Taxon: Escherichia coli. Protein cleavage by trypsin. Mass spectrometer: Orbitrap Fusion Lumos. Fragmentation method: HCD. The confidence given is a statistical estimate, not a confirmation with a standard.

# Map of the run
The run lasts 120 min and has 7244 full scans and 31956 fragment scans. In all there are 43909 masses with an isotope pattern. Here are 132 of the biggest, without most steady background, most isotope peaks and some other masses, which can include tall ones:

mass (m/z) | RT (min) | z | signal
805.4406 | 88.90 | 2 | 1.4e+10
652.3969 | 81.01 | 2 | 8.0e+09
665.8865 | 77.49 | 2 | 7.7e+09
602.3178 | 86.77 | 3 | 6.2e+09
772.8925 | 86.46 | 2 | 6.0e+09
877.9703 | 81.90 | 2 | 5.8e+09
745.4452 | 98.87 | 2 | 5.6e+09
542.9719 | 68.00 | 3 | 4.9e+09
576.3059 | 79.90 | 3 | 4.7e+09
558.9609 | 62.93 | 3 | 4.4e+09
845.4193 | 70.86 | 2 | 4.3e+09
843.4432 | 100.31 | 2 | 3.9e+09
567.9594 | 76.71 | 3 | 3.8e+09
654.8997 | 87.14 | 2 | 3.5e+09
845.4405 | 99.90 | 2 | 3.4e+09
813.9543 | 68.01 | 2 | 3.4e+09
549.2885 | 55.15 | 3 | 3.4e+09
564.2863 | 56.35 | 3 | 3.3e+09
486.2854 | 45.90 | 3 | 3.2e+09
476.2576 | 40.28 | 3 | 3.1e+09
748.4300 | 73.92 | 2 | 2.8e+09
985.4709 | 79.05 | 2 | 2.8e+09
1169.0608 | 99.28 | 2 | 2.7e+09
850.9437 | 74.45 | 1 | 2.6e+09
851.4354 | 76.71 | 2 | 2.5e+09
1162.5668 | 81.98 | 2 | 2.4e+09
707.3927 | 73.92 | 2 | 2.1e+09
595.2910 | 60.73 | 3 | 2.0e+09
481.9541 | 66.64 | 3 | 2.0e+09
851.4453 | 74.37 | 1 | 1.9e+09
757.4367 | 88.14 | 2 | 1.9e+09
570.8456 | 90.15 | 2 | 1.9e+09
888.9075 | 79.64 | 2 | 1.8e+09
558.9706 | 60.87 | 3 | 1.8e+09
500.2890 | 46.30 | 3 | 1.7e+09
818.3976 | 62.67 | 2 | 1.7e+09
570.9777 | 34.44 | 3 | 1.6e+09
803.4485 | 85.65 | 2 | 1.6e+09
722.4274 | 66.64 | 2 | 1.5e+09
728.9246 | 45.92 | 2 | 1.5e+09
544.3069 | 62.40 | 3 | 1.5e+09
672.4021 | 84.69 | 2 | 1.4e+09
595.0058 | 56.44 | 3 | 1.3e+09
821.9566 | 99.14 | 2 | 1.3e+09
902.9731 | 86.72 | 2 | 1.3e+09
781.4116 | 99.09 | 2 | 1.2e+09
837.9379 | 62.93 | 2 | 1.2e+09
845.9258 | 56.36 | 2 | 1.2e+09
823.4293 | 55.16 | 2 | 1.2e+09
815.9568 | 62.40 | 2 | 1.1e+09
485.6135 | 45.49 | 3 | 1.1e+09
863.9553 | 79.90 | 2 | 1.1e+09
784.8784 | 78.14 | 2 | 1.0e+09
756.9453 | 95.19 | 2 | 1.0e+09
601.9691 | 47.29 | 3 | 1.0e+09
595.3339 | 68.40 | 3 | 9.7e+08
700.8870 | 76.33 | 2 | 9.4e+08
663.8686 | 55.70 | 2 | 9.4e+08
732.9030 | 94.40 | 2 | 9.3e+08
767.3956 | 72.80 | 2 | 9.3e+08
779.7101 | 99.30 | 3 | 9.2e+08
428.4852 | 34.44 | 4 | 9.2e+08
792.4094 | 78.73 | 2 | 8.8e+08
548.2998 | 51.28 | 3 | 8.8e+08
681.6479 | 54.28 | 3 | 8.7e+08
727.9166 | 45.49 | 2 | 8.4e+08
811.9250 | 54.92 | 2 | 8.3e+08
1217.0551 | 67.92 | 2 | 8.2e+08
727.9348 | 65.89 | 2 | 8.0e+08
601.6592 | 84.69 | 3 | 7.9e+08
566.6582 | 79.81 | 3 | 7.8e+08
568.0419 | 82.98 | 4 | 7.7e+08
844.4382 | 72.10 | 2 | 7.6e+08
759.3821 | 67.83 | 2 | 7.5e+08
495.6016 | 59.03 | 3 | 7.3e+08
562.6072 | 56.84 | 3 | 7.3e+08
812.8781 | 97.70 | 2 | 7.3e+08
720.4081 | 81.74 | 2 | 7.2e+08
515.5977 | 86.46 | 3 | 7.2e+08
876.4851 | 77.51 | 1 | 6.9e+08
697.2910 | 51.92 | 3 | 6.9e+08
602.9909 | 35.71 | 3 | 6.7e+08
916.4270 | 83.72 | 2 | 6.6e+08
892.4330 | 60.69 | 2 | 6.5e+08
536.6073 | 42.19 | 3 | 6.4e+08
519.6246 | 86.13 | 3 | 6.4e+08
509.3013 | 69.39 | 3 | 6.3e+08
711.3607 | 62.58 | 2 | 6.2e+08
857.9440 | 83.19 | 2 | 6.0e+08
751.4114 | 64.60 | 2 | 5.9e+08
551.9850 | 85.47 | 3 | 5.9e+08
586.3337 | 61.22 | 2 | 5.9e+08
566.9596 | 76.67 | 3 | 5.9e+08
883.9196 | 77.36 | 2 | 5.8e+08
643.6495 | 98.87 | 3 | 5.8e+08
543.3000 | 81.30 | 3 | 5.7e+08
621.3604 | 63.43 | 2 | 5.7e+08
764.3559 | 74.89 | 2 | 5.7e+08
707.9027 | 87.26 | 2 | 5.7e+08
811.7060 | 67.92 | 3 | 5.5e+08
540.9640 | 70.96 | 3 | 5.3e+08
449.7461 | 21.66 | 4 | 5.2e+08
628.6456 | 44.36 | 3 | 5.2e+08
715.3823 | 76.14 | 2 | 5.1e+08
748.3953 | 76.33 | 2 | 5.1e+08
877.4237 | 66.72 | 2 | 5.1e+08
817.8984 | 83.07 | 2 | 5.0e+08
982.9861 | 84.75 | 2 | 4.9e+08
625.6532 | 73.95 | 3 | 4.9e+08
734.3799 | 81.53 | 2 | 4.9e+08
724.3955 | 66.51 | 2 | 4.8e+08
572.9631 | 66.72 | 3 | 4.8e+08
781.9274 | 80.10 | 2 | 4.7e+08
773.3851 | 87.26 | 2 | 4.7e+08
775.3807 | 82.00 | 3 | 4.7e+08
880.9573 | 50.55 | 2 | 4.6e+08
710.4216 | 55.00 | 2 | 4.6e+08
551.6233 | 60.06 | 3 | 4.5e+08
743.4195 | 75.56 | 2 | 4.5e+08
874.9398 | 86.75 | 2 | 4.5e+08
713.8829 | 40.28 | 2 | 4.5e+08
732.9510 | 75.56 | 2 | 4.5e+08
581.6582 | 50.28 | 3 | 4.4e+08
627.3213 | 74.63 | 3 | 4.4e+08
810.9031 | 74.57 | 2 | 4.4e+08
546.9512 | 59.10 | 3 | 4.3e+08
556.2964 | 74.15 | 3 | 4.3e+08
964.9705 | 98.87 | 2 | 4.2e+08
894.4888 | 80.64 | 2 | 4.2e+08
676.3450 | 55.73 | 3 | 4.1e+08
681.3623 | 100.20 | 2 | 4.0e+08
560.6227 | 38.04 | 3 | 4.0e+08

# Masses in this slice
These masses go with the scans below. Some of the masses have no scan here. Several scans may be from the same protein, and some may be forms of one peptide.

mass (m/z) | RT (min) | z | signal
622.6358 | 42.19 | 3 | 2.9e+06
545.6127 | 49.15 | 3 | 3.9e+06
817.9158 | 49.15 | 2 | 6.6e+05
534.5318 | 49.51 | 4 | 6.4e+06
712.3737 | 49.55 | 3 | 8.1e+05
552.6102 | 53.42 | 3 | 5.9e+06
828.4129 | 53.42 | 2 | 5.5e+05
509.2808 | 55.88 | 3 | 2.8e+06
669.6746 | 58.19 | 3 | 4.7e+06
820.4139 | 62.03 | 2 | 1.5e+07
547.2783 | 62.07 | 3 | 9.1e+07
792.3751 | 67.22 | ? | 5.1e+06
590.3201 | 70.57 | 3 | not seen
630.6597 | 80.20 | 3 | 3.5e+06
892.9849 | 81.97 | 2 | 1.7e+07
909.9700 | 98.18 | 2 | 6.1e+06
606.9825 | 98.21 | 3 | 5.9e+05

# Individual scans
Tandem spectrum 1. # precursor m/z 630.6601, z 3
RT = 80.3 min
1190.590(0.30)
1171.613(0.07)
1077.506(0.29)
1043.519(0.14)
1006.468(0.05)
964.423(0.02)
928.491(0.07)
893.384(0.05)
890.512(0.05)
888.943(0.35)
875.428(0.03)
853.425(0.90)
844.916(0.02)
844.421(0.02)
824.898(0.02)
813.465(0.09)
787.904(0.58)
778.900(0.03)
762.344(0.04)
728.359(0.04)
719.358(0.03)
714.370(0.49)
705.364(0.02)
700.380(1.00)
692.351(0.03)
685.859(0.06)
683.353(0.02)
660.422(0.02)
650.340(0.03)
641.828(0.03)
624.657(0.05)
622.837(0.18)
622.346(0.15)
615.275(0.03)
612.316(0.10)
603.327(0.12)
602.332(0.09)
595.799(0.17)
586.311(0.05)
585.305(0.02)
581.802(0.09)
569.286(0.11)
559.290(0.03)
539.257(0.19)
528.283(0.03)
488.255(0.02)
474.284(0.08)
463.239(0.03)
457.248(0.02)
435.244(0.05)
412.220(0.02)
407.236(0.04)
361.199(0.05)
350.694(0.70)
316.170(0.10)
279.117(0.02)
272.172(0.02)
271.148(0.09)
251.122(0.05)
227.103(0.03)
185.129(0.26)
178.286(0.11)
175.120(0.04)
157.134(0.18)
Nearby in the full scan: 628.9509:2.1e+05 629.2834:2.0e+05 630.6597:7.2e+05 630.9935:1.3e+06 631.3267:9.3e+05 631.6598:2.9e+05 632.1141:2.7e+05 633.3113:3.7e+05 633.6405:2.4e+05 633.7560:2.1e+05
What each peak is:
157.134	a2
175.120	y1
185.129	b2
227.103	PE internal
251.122	MF-28 internal
279.117	MF internal
316.170	b3
350.694	y5^2
361.199	y2
407.236	y6^2
435.244	a4
463.239	b4
474.284	y3
539.257	b10^2
569.286	y14^3
586.311	y9^2
595.799	b11^2
603.327	y4
624.657	precursor-18^3
641.828	y10-17^2
650.340	y10^2
683.353	y5-17
685.859	y11^2
700.380	y5
705.364	y12-18^2
714.370	y12^2
719.358	b7
778.900	y13-18^2
787.904	y13^2
813.465	y6
844.421	y14-18^2
844.916	y14-17^2
853.425	y14^2
888.943	y15^2
928.491	y7
1043.519	y8
1077.506	b10
1171.613	y9
1190.590	b11
Possible identities:
1. LAMFGAQKDDLPEIWR | 99%

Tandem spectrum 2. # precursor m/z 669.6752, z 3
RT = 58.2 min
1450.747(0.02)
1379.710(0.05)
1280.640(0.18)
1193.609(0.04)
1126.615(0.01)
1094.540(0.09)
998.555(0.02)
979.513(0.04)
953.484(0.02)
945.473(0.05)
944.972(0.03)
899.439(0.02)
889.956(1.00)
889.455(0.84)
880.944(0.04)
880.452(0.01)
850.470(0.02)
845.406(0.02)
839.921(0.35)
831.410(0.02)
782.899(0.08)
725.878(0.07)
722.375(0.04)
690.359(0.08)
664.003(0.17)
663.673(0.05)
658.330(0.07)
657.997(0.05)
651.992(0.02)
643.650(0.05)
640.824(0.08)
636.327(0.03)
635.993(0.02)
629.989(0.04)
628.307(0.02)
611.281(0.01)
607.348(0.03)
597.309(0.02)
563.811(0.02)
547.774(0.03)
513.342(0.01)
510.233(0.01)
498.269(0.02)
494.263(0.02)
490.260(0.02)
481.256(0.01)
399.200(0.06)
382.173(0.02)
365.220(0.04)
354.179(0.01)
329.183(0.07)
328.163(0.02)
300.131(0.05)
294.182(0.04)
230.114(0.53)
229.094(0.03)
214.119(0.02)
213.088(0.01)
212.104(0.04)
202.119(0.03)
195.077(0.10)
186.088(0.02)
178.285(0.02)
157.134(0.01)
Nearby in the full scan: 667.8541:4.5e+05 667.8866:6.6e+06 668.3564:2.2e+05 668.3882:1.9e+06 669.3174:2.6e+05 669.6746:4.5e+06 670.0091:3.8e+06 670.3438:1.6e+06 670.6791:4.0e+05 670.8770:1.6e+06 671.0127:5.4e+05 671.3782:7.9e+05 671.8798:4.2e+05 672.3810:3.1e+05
What each peak is:
186.088	NA internal
202.119	a2
212.104	b2-18
213.088	b2-17
214.119	VN internal
229.094	NN internal
230.114	b2
294.182	y2
300.131	NNA internal
328.163	VNN internal
329.183	b3
365.220	y3
399.200	VNNA internal
481.256	y8-18^2
490.260	y8^2
494.263	y4
547.774	y9^2
597.309	y10^2
607.348	y5
611.281	b6-17
628.307	b6
635.993	y17^3
636.327	y17^3 M+1
640.824	y11^2
663.673	precursor-18^3
664.003	precursor-17^3
690.359	y12^2
722.375	y6
725.878	y13^2
782.899	y14^2
831.410	y15-17^2
839.921	y15^2
850.470	y7
880.452	y16-18^2
880.944	y16-17^2
889.455	y16^2
889.956	y16^2 M+1
944.972	y17-17^2
945.473	y17-17^2 M+1
953.484	y17^2
979.513	y8
1094.540	y9
1193.609	y10
1280.640	y11
1379.710	y12
1450.747	y13
Possible identities:
1. TQVNNAVSVDEKDIEAFK | 99%

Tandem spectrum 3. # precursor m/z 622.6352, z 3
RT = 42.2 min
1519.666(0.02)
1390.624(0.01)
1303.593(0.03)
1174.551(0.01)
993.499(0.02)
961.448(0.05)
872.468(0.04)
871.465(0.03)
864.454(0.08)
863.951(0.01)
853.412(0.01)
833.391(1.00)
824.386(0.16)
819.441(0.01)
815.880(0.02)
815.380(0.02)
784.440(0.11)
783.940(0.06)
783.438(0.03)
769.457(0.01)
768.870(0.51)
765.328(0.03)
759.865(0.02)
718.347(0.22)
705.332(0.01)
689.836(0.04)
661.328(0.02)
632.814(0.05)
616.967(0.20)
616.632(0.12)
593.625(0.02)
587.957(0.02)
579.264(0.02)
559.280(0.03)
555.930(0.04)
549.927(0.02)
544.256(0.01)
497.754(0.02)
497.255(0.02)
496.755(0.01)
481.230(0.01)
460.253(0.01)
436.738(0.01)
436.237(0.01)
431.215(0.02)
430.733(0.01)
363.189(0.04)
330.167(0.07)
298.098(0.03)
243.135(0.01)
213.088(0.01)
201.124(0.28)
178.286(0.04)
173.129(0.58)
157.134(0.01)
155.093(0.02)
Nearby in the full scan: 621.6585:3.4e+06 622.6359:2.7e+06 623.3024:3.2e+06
What each peak is:
173.129	a2
201.124	b2
243.135	LE internal
330.167	b3
363.189	y3
431.215	b4
481.230	y9^2
555.930	y15^3
559.280	y10^2
579.264	y5
593.625	y16^3
616.632	precursor-18^3
616.967	precursor-18^3 M+1
632.814	y11^2
689.836	y12^2
718.347	y13^2
759.865	y14-18^2
765.328	y7
768.870	y14^2
824.386	y15-18^2
833.391	y15^2
961.448	y9
Possible identities:
1. SLETGNFRPVGETDSEK | 99%

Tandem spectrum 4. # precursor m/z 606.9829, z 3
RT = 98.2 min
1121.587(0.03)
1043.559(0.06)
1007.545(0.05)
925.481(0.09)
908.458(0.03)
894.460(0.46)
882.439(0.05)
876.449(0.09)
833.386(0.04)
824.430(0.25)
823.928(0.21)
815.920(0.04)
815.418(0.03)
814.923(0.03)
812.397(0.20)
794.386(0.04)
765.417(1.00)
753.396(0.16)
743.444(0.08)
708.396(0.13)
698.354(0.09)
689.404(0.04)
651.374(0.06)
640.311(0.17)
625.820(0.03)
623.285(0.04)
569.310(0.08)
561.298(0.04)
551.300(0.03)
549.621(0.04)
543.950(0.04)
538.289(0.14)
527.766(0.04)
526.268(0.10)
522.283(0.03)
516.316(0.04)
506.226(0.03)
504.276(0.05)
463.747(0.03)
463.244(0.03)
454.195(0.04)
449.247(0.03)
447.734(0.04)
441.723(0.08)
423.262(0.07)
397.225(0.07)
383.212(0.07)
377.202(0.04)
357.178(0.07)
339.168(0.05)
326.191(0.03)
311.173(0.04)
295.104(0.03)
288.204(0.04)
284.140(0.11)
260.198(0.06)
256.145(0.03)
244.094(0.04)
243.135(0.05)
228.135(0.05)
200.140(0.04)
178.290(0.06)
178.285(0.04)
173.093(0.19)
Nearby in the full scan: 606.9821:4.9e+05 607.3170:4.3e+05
What each peak is:
173.093	b2
200.140	NL-28 internal
228.135	NL internal
243.135	LE internal
244.094	EN internal
256.145	PW-28 internal
260.198	y2
284.140	PW internal
326.191	y5^2
339.168	LEN-18 internal
357.178	LEN internal
383.212	y7^2
397.225	PWL internal
423.262	y3
447.734	y8^2
504.276	y9^2
526.268	PWLE internal
538.289	y4
549.621	y14^3
551.300	b5-18
561.298	y10^2
569.310	b5
625.820	y11^2
640.311	PWLEN internal
651.374	y5
698.354	b6
708.396	y6
753.396	PWLENL internal
765.417	y7
794.386	b7-18
812.397	b7
814.923	y14-18^2
815.418	y14-17^2
815.920	y14-17^2 M+1
823.928	y14^2
824.430	y14^2 M+1
876.449	y8-18
894.460	y8
908.458	b8-17
925.481	b8
1007.545	y9
1121.587	y10
Possible identities:
1. TAPWLENLEGGIDYLK | 99%

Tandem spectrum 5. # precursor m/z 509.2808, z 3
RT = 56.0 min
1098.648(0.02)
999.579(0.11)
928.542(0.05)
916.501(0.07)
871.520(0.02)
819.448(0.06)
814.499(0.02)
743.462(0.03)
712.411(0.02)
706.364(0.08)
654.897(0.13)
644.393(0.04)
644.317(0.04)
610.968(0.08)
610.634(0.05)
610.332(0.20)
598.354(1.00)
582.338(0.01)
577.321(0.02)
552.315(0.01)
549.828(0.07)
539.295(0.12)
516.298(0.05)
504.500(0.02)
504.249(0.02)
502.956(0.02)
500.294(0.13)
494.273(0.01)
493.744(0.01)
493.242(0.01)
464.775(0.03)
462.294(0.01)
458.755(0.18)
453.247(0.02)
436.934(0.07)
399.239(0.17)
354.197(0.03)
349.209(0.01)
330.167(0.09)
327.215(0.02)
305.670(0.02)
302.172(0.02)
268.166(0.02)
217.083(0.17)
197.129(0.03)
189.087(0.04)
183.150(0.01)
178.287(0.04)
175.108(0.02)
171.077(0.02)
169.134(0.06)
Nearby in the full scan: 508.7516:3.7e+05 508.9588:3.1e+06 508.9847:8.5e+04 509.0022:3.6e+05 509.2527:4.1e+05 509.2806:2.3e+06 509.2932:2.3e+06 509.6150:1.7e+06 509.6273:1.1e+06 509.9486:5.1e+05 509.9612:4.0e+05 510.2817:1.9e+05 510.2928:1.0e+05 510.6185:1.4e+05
What each peak is:
175.108	y3^2
268.166	GLP internal
305.670	b6^2
327.215	b3
349.209	y3
354.197	b7^2
458.755	y8^2
462.294	y4
494.273	y9^2
539.295	b5
577.321	y5
582.338	a6
610.332	b6
706.364	y6
819.448	y7
916.501	y8
Possible identities:
1. RGLPDAPLEDITTK | 99%
Likely interfering peptide: TDIPVAGGAVKPLMR [z=3] - b2 217.083, b3 330.167, y4 516.298, y5 644.393, y6 743.462, y7 814.499, y8 871.520, y9 928.542, y10 999.579, y11 1098.648

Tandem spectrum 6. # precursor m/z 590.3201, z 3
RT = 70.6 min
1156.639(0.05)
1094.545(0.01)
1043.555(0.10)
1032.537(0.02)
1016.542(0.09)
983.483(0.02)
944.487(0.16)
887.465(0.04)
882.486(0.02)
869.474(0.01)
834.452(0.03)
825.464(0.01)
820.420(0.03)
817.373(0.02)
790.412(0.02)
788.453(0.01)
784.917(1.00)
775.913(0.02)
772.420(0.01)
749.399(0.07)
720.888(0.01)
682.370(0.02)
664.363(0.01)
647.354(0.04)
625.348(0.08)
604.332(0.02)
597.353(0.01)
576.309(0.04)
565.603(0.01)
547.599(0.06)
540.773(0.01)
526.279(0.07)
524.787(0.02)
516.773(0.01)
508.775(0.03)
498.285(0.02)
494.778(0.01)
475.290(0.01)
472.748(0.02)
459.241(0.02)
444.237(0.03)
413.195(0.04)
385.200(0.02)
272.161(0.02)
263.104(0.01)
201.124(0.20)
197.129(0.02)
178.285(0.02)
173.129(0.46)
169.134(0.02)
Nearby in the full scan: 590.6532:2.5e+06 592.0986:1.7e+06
What each peak is:
173.129	a2
201.124	b2
272.161	b3
413.195	AGFH internal
444.237	y7^2
472.748	y8^2
475.290	y4
604.332	y5
647.354	y11^2
720.888	y12^2
749.399	y13^2
775.913	y14-18^2
784.917	y14^2
790.412	y6
825.464	b8
834.452	y15^2
882.486	b9
887.465	y7
944.487	y8
1043.555	y9
1156.639	y10
Possible identities:
1. TVAGFHLVGPWEQTVK | 99%

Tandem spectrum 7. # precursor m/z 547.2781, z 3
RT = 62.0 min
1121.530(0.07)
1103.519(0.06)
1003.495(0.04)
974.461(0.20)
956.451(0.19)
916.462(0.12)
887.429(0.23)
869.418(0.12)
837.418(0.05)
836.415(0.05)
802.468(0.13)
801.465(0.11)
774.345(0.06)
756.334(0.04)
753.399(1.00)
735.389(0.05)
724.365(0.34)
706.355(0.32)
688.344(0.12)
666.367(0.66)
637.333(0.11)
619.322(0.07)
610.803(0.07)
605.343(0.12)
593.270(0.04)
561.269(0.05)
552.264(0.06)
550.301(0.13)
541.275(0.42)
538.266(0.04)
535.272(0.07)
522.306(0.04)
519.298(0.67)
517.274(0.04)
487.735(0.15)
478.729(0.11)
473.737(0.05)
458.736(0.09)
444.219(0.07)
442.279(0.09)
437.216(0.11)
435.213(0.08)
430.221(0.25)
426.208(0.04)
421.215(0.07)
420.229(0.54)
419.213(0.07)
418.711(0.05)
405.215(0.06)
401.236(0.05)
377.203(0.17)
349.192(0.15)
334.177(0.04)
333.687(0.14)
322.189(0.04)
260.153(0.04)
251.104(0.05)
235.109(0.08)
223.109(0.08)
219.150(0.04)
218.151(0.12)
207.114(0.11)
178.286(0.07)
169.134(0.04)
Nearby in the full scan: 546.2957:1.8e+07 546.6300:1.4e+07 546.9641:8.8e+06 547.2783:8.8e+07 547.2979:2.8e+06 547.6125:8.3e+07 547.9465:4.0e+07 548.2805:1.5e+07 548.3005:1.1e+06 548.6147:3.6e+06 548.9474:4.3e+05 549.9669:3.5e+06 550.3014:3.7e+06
What each peak is:
207.114	SF-28 internal
218.151	y2
223.109	SY-28 internal
235.109	SF internal
251.104	SY internal
260.153	y5^2
322.189	b3
333.687	y6^2
334.177	SFV internal
349.192	y3
377.203	y7^2
405.215	SFVA internal
420.229	y4
435.213	b8-18^2
437.216	b4
444.219	b8^2
458.736	y8^2
478.729	b9-18^2
487.735	b9^2
519.298	y5
522.306	a5
541.275	precursor-18^3
550.301	b5
552.264	b10-18^2
561.269	b10^2
610.803	b11^2
619.322	b6-18
637.333	b6
666.367	y6
706.355	b7-18
724.365	b7
735.389	y7-18
753.399	y7
869.418	b8-18
887.429	b8
916.462	y8
956.451	b9-18
974.461	b9
1003.495	y9
1103.519	b10-18
1121.530	b10
Possible identities:
1. IAHDISSYSFVAMAK | 99%
Likely interfering peptide: FPHPPLM(+15.99)PVYPVAR [z=3] - y4 442.279, y5 605.343, y7 801.465, b7 836.415

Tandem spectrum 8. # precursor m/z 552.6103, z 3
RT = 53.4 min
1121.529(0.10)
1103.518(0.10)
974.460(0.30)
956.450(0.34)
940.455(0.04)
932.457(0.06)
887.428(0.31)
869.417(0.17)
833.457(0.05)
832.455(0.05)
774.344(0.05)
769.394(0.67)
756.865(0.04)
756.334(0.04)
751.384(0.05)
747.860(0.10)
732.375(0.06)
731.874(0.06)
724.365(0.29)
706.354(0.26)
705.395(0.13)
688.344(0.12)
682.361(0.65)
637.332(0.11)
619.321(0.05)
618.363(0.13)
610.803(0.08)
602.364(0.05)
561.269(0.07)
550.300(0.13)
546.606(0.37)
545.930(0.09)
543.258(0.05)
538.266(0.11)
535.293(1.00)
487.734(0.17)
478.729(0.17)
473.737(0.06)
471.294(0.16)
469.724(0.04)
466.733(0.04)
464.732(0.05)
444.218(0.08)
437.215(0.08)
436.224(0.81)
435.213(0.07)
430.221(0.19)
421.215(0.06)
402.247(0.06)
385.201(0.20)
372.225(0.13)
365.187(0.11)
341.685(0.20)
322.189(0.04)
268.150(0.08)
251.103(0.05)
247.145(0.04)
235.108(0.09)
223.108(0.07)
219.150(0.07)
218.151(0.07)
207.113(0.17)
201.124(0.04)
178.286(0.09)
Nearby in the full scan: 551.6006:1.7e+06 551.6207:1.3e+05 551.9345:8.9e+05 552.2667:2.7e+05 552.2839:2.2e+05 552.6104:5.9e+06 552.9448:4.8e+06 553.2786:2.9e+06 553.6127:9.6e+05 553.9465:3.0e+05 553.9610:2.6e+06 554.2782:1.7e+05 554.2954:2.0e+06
Relative to scan 7, this peptide measures about 16.00 Da heavier. Shared peaks include that scan's b8, b8^2, b9, b9^2, b10, b10^2, b11^2 and y2. Moved by the same mass, divided by the ion's charge: scan 7's y3 to 365.187, y4 to 436.224, y5 to 535.293, y5^2 to 268.150, y6 to 682.361.
What each peak is:
201.124	y2-17
207.113	SF-28 internal
218.151	y2
219.150	FV-28 internal
223.108	SY-28 internal
235.108	SF internal
247.145	FV internal
251.103	SY internal
268.150	y5^2
322.189	b3
341.685	y6^2
365.187	y3
372.225	y4-64
385.201	y7^2
435.213	b8-18^2
436.224	y4
437.215	b4
444.218	b8^2
466.733	y8^2
471.294	y5-64
478.729	b9-18^2
487.734	b9^2
535.293	y5
546.606	precursor-18^3
550.300	b5
561.269	b10^2
610.803	b11^2
618.363	y6-64
619.321	b6-18
637.332	b6
682.361	y6
705.395	y7-64
706.354	b7-18
724.365	b7
751.384	y7-18
769.394	y7
869.417	b8-18
887.428	b8
932.457	y8
956.450	b9-18
974.460	b9
1103.518	b10-18
1121.529	b10
Possible identities:
1. IAHDISSYSFVAM(+15.99)AK | 99%

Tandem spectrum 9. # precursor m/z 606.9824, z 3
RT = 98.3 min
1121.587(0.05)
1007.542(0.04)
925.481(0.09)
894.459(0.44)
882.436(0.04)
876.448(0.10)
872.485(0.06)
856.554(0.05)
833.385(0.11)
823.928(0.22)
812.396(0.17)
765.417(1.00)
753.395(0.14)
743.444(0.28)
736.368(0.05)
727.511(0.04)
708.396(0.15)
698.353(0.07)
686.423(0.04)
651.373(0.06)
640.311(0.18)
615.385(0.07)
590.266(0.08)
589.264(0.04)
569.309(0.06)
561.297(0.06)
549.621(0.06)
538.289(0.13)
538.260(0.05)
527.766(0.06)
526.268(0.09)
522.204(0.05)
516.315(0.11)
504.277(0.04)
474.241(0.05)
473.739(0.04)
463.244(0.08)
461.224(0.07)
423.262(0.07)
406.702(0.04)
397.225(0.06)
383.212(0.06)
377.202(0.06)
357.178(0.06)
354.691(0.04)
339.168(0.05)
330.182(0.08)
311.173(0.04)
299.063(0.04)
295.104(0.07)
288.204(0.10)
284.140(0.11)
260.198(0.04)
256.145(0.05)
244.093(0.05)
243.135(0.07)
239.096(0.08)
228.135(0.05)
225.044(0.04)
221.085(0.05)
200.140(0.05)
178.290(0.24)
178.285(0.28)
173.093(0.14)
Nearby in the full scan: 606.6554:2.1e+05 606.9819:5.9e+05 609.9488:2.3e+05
The same precursor as scan 4 and at about the same time. The peaks in common include scan 4's y7^2, y8, y9, y9^2, y10, y10^2, y14^2 and y14^3.
What each peak is:
173.093	b2
200.140	NL-28 internal
228.135	NL internal
243.135	LE internal
244.093	EN internal
256.145	PW-28 internal
260.198	y2
284.140	PW internal
339.168	LEN-18 internal
357.178	LEN internal
383.212	y7^2
397.225	PWL internal
423.262	y3
504.277	y9^2
526.268	PWLE internal
538.289	y4
549.621	y14^3
561.297	y10^2
569.309	b5
640.311	PWLEN internal
651.373	y5
698.353	b6
708.396	y6
753.395	PWLENL internal
765.417	y7
812.396	b7
823.928	y14^2
876.448	y8-18
894.459	y8
925.481	b8
1007.542	y9
1121.587	y10
Possible identities:
1. TAPWLENLEGGIDYLK | 99%

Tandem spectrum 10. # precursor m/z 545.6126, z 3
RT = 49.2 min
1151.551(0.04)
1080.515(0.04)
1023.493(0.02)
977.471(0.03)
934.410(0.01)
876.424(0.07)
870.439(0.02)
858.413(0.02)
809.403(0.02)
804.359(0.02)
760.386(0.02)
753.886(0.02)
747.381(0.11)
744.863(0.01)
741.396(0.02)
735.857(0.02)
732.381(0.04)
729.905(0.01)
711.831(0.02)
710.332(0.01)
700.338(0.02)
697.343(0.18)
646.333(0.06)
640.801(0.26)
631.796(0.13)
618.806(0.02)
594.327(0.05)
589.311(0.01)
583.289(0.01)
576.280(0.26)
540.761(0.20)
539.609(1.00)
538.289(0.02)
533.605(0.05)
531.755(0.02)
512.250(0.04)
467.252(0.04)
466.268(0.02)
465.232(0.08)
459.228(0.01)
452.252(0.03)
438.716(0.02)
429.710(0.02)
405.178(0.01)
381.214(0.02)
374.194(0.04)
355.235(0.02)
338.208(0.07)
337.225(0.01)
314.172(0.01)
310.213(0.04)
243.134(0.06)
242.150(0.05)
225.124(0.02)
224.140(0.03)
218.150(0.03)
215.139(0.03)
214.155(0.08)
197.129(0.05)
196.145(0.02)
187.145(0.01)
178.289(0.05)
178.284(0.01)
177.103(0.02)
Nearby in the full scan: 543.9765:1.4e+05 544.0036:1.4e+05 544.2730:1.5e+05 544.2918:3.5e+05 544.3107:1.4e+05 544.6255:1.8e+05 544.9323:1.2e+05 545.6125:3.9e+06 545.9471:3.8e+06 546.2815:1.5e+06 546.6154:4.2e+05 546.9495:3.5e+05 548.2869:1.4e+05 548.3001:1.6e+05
What each peak is:
214.155	a2
215.139	IE-28 internal
218.150	y2
224.140	b2-18
225.124	b2-17
242.150	b2
243.134	IE internal
314.172	IEA internal
337.225	b3-18
338.208	b3-17
355.235	b3
374.194	y7^2
381.214	y3
405.178	EAGF internal
429.710	y8-18^2
438.716	y8^2
452.252	y4
465.232	y13^3
466.268	b4-18
467.252	b4-17
512.250	y9^2
531.755	y10-18^2
538.289	b5-17
539.609	precursor-18^3
540.761	y10^2
576.280	y11^2
583.289	b11-18^2
589.311	y5
594.327	b6-18
618.806	b12-18^2
631.796	y12-18^2
640.801	y12^2
646.333	y6
697.343	y13^2
700.338	b13-18^2
735.857	b14-18^2
741.396	b7-18
744.863	b14^2
747.381	y7
753.886	y14^2
858.413	y8-18
870.439	b8-18
876.424	y8
1023.493	y9
1080.515	y10
1151.551	y11
Possible identities:
1. QLIEAGFETGHAYAK | 99%

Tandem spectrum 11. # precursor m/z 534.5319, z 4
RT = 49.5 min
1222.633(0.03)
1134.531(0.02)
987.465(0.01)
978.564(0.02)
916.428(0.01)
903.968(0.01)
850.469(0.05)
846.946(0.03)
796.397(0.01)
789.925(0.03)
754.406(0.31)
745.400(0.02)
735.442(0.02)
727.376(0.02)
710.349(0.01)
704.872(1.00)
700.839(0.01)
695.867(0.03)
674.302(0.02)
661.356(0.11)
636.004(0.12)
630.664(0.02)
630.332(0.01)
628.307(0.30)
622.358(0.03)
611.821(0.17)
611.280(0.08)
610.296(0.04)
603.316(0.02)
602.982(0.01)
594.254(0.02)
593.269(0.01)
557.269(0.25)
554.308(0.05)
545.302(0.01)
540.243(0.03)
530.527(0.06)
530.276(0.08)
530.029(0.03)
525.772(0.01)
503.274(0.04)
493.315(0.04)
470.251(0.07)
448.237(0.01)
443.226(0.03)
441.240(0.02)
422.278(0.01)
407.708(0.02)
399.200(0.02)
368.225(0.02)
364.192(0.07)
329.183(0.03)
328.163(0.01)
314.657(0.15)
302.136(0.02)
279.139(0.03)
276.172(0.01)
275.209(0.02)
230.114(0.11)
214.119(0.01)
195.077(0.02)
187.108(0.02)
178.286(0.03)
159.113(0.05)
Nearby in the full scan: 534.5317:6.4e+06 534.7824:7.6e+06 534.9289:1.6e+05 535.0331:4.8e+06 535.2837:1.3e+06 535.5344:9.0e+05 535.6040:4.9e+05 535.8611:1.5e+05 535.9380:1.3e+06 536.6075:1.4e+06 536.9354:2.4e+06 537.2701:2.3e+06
Compared with scan 2, the neutral mass is about 128.09 Da heavier. Recurring here: scan 2's b2, b3 and b6. Moved by the same mass: that scan's y2 to 422.278 (y3 here), y3 to 493.315 (y4 here), y4 to 622.358 (y5 here), y5 to 735.442 (y6 here), y6 to 850.469 (y7 here).
What each peak is:
159.113	VS-28 internal
187.108	VS internal
214.119	VN internal
230.114	b2
275.209	y2
276.172	FK internal
302.136	SVD internal
328.163	VNN internal
329.183	b3
368.225	y6^2
399.200	VNNA internal
422.278	y3
441.240	y11^3
443.226	b4
470.251	y12^3
493.315	y4
503.274	y13^3
530.029	precursor-18^4
530.276	precursor-17^4
530.527	precursor-17^4 M+1
540.243	b5-17
545.302	y9-18^2
554.308	y9^2
557.269	b5
602.982	y16^3
603.316	y16^3 M+1
610.296	b6-18
611.280	b6-17
611.821	y10^2
622.358	y5
628.307	b6
636.004	y17^3
661.356	y11^2
695.867	y12-18^2
700.839	b13^2
704.872	y12^2
710.349	b7-17
727.376	b7
735.442	y6
745.400	y13-18^2
754.406	y13^2
789.925	y14^2
796.397	b8-18
846.946	y15^2
850.469	y7
903.968	y16^2
978.564	y8
1222.633	y10
Possible identities:
1. TQVNNAVSVDEKDIEAFKK | 99%

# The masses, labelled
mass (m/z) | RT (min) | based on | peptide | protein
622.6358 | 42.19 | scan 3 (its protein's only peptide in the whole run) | SLETGNFRPVGETDSEK | yafJ (rests on one peptide)
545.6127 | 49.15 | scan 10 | QLIEAGFETGHAYAK | nirB
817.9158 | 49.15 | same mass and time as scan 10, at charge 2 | QLIEAGFETGHAYAK | nirB
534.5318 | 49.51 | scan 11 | TQVNNAVSVDEKDIEAFKK | manX
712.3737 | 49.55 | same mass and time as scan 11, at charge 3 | TQVNNAVSVDEKDIEAFKK | manX
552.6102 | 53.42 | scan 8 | IAHDISSYSFVAM(+15.99)AK | fabI
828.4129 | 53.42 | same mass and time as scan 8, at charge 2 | IAHDISSYSFVAM(+15.99)AK | fabI
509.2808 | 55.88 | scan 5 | RGLPDAPLEDITTK | Integrase encoded by prophage CP-933K partial (Q8X3X5)
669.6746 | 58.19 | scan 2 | TQVNNAVSVDEKDIEAFK | manX
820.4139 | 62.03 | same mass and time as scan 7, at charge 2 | IAHDISSYSFVAMAK | fabI
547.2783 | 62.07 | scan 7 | IAHDISSYSFVAMAK | fabI
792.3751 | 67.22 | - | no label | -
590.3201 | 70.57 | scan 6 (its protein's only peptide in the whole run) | TVAGFHLVGPWEQTVK | sbmC (rests on one peptide)
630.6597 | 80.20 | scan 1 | LAMFGAQKDDLPEIWR | nirB
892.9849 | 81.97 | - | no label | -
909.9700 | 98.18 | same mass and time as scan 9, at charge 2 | TAPWLENLEGGIDYLK | nirB
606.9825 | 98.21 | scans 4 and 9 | TAPWLENLEGGIDYLK | nirB

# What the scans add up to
- Scans 1, 4, 9 and 10: 3 peptides of Nitrite reductase (NADH) large subunit (nirB, P08201). These scans cover residues 603-633 and 750-765 of its 847 residues.
- Scans 2 and 11: 2 peptides of PTS system mannose-specific EIIAB component (manX, P69799). These scans cover residues 275-293 of its 323 residues.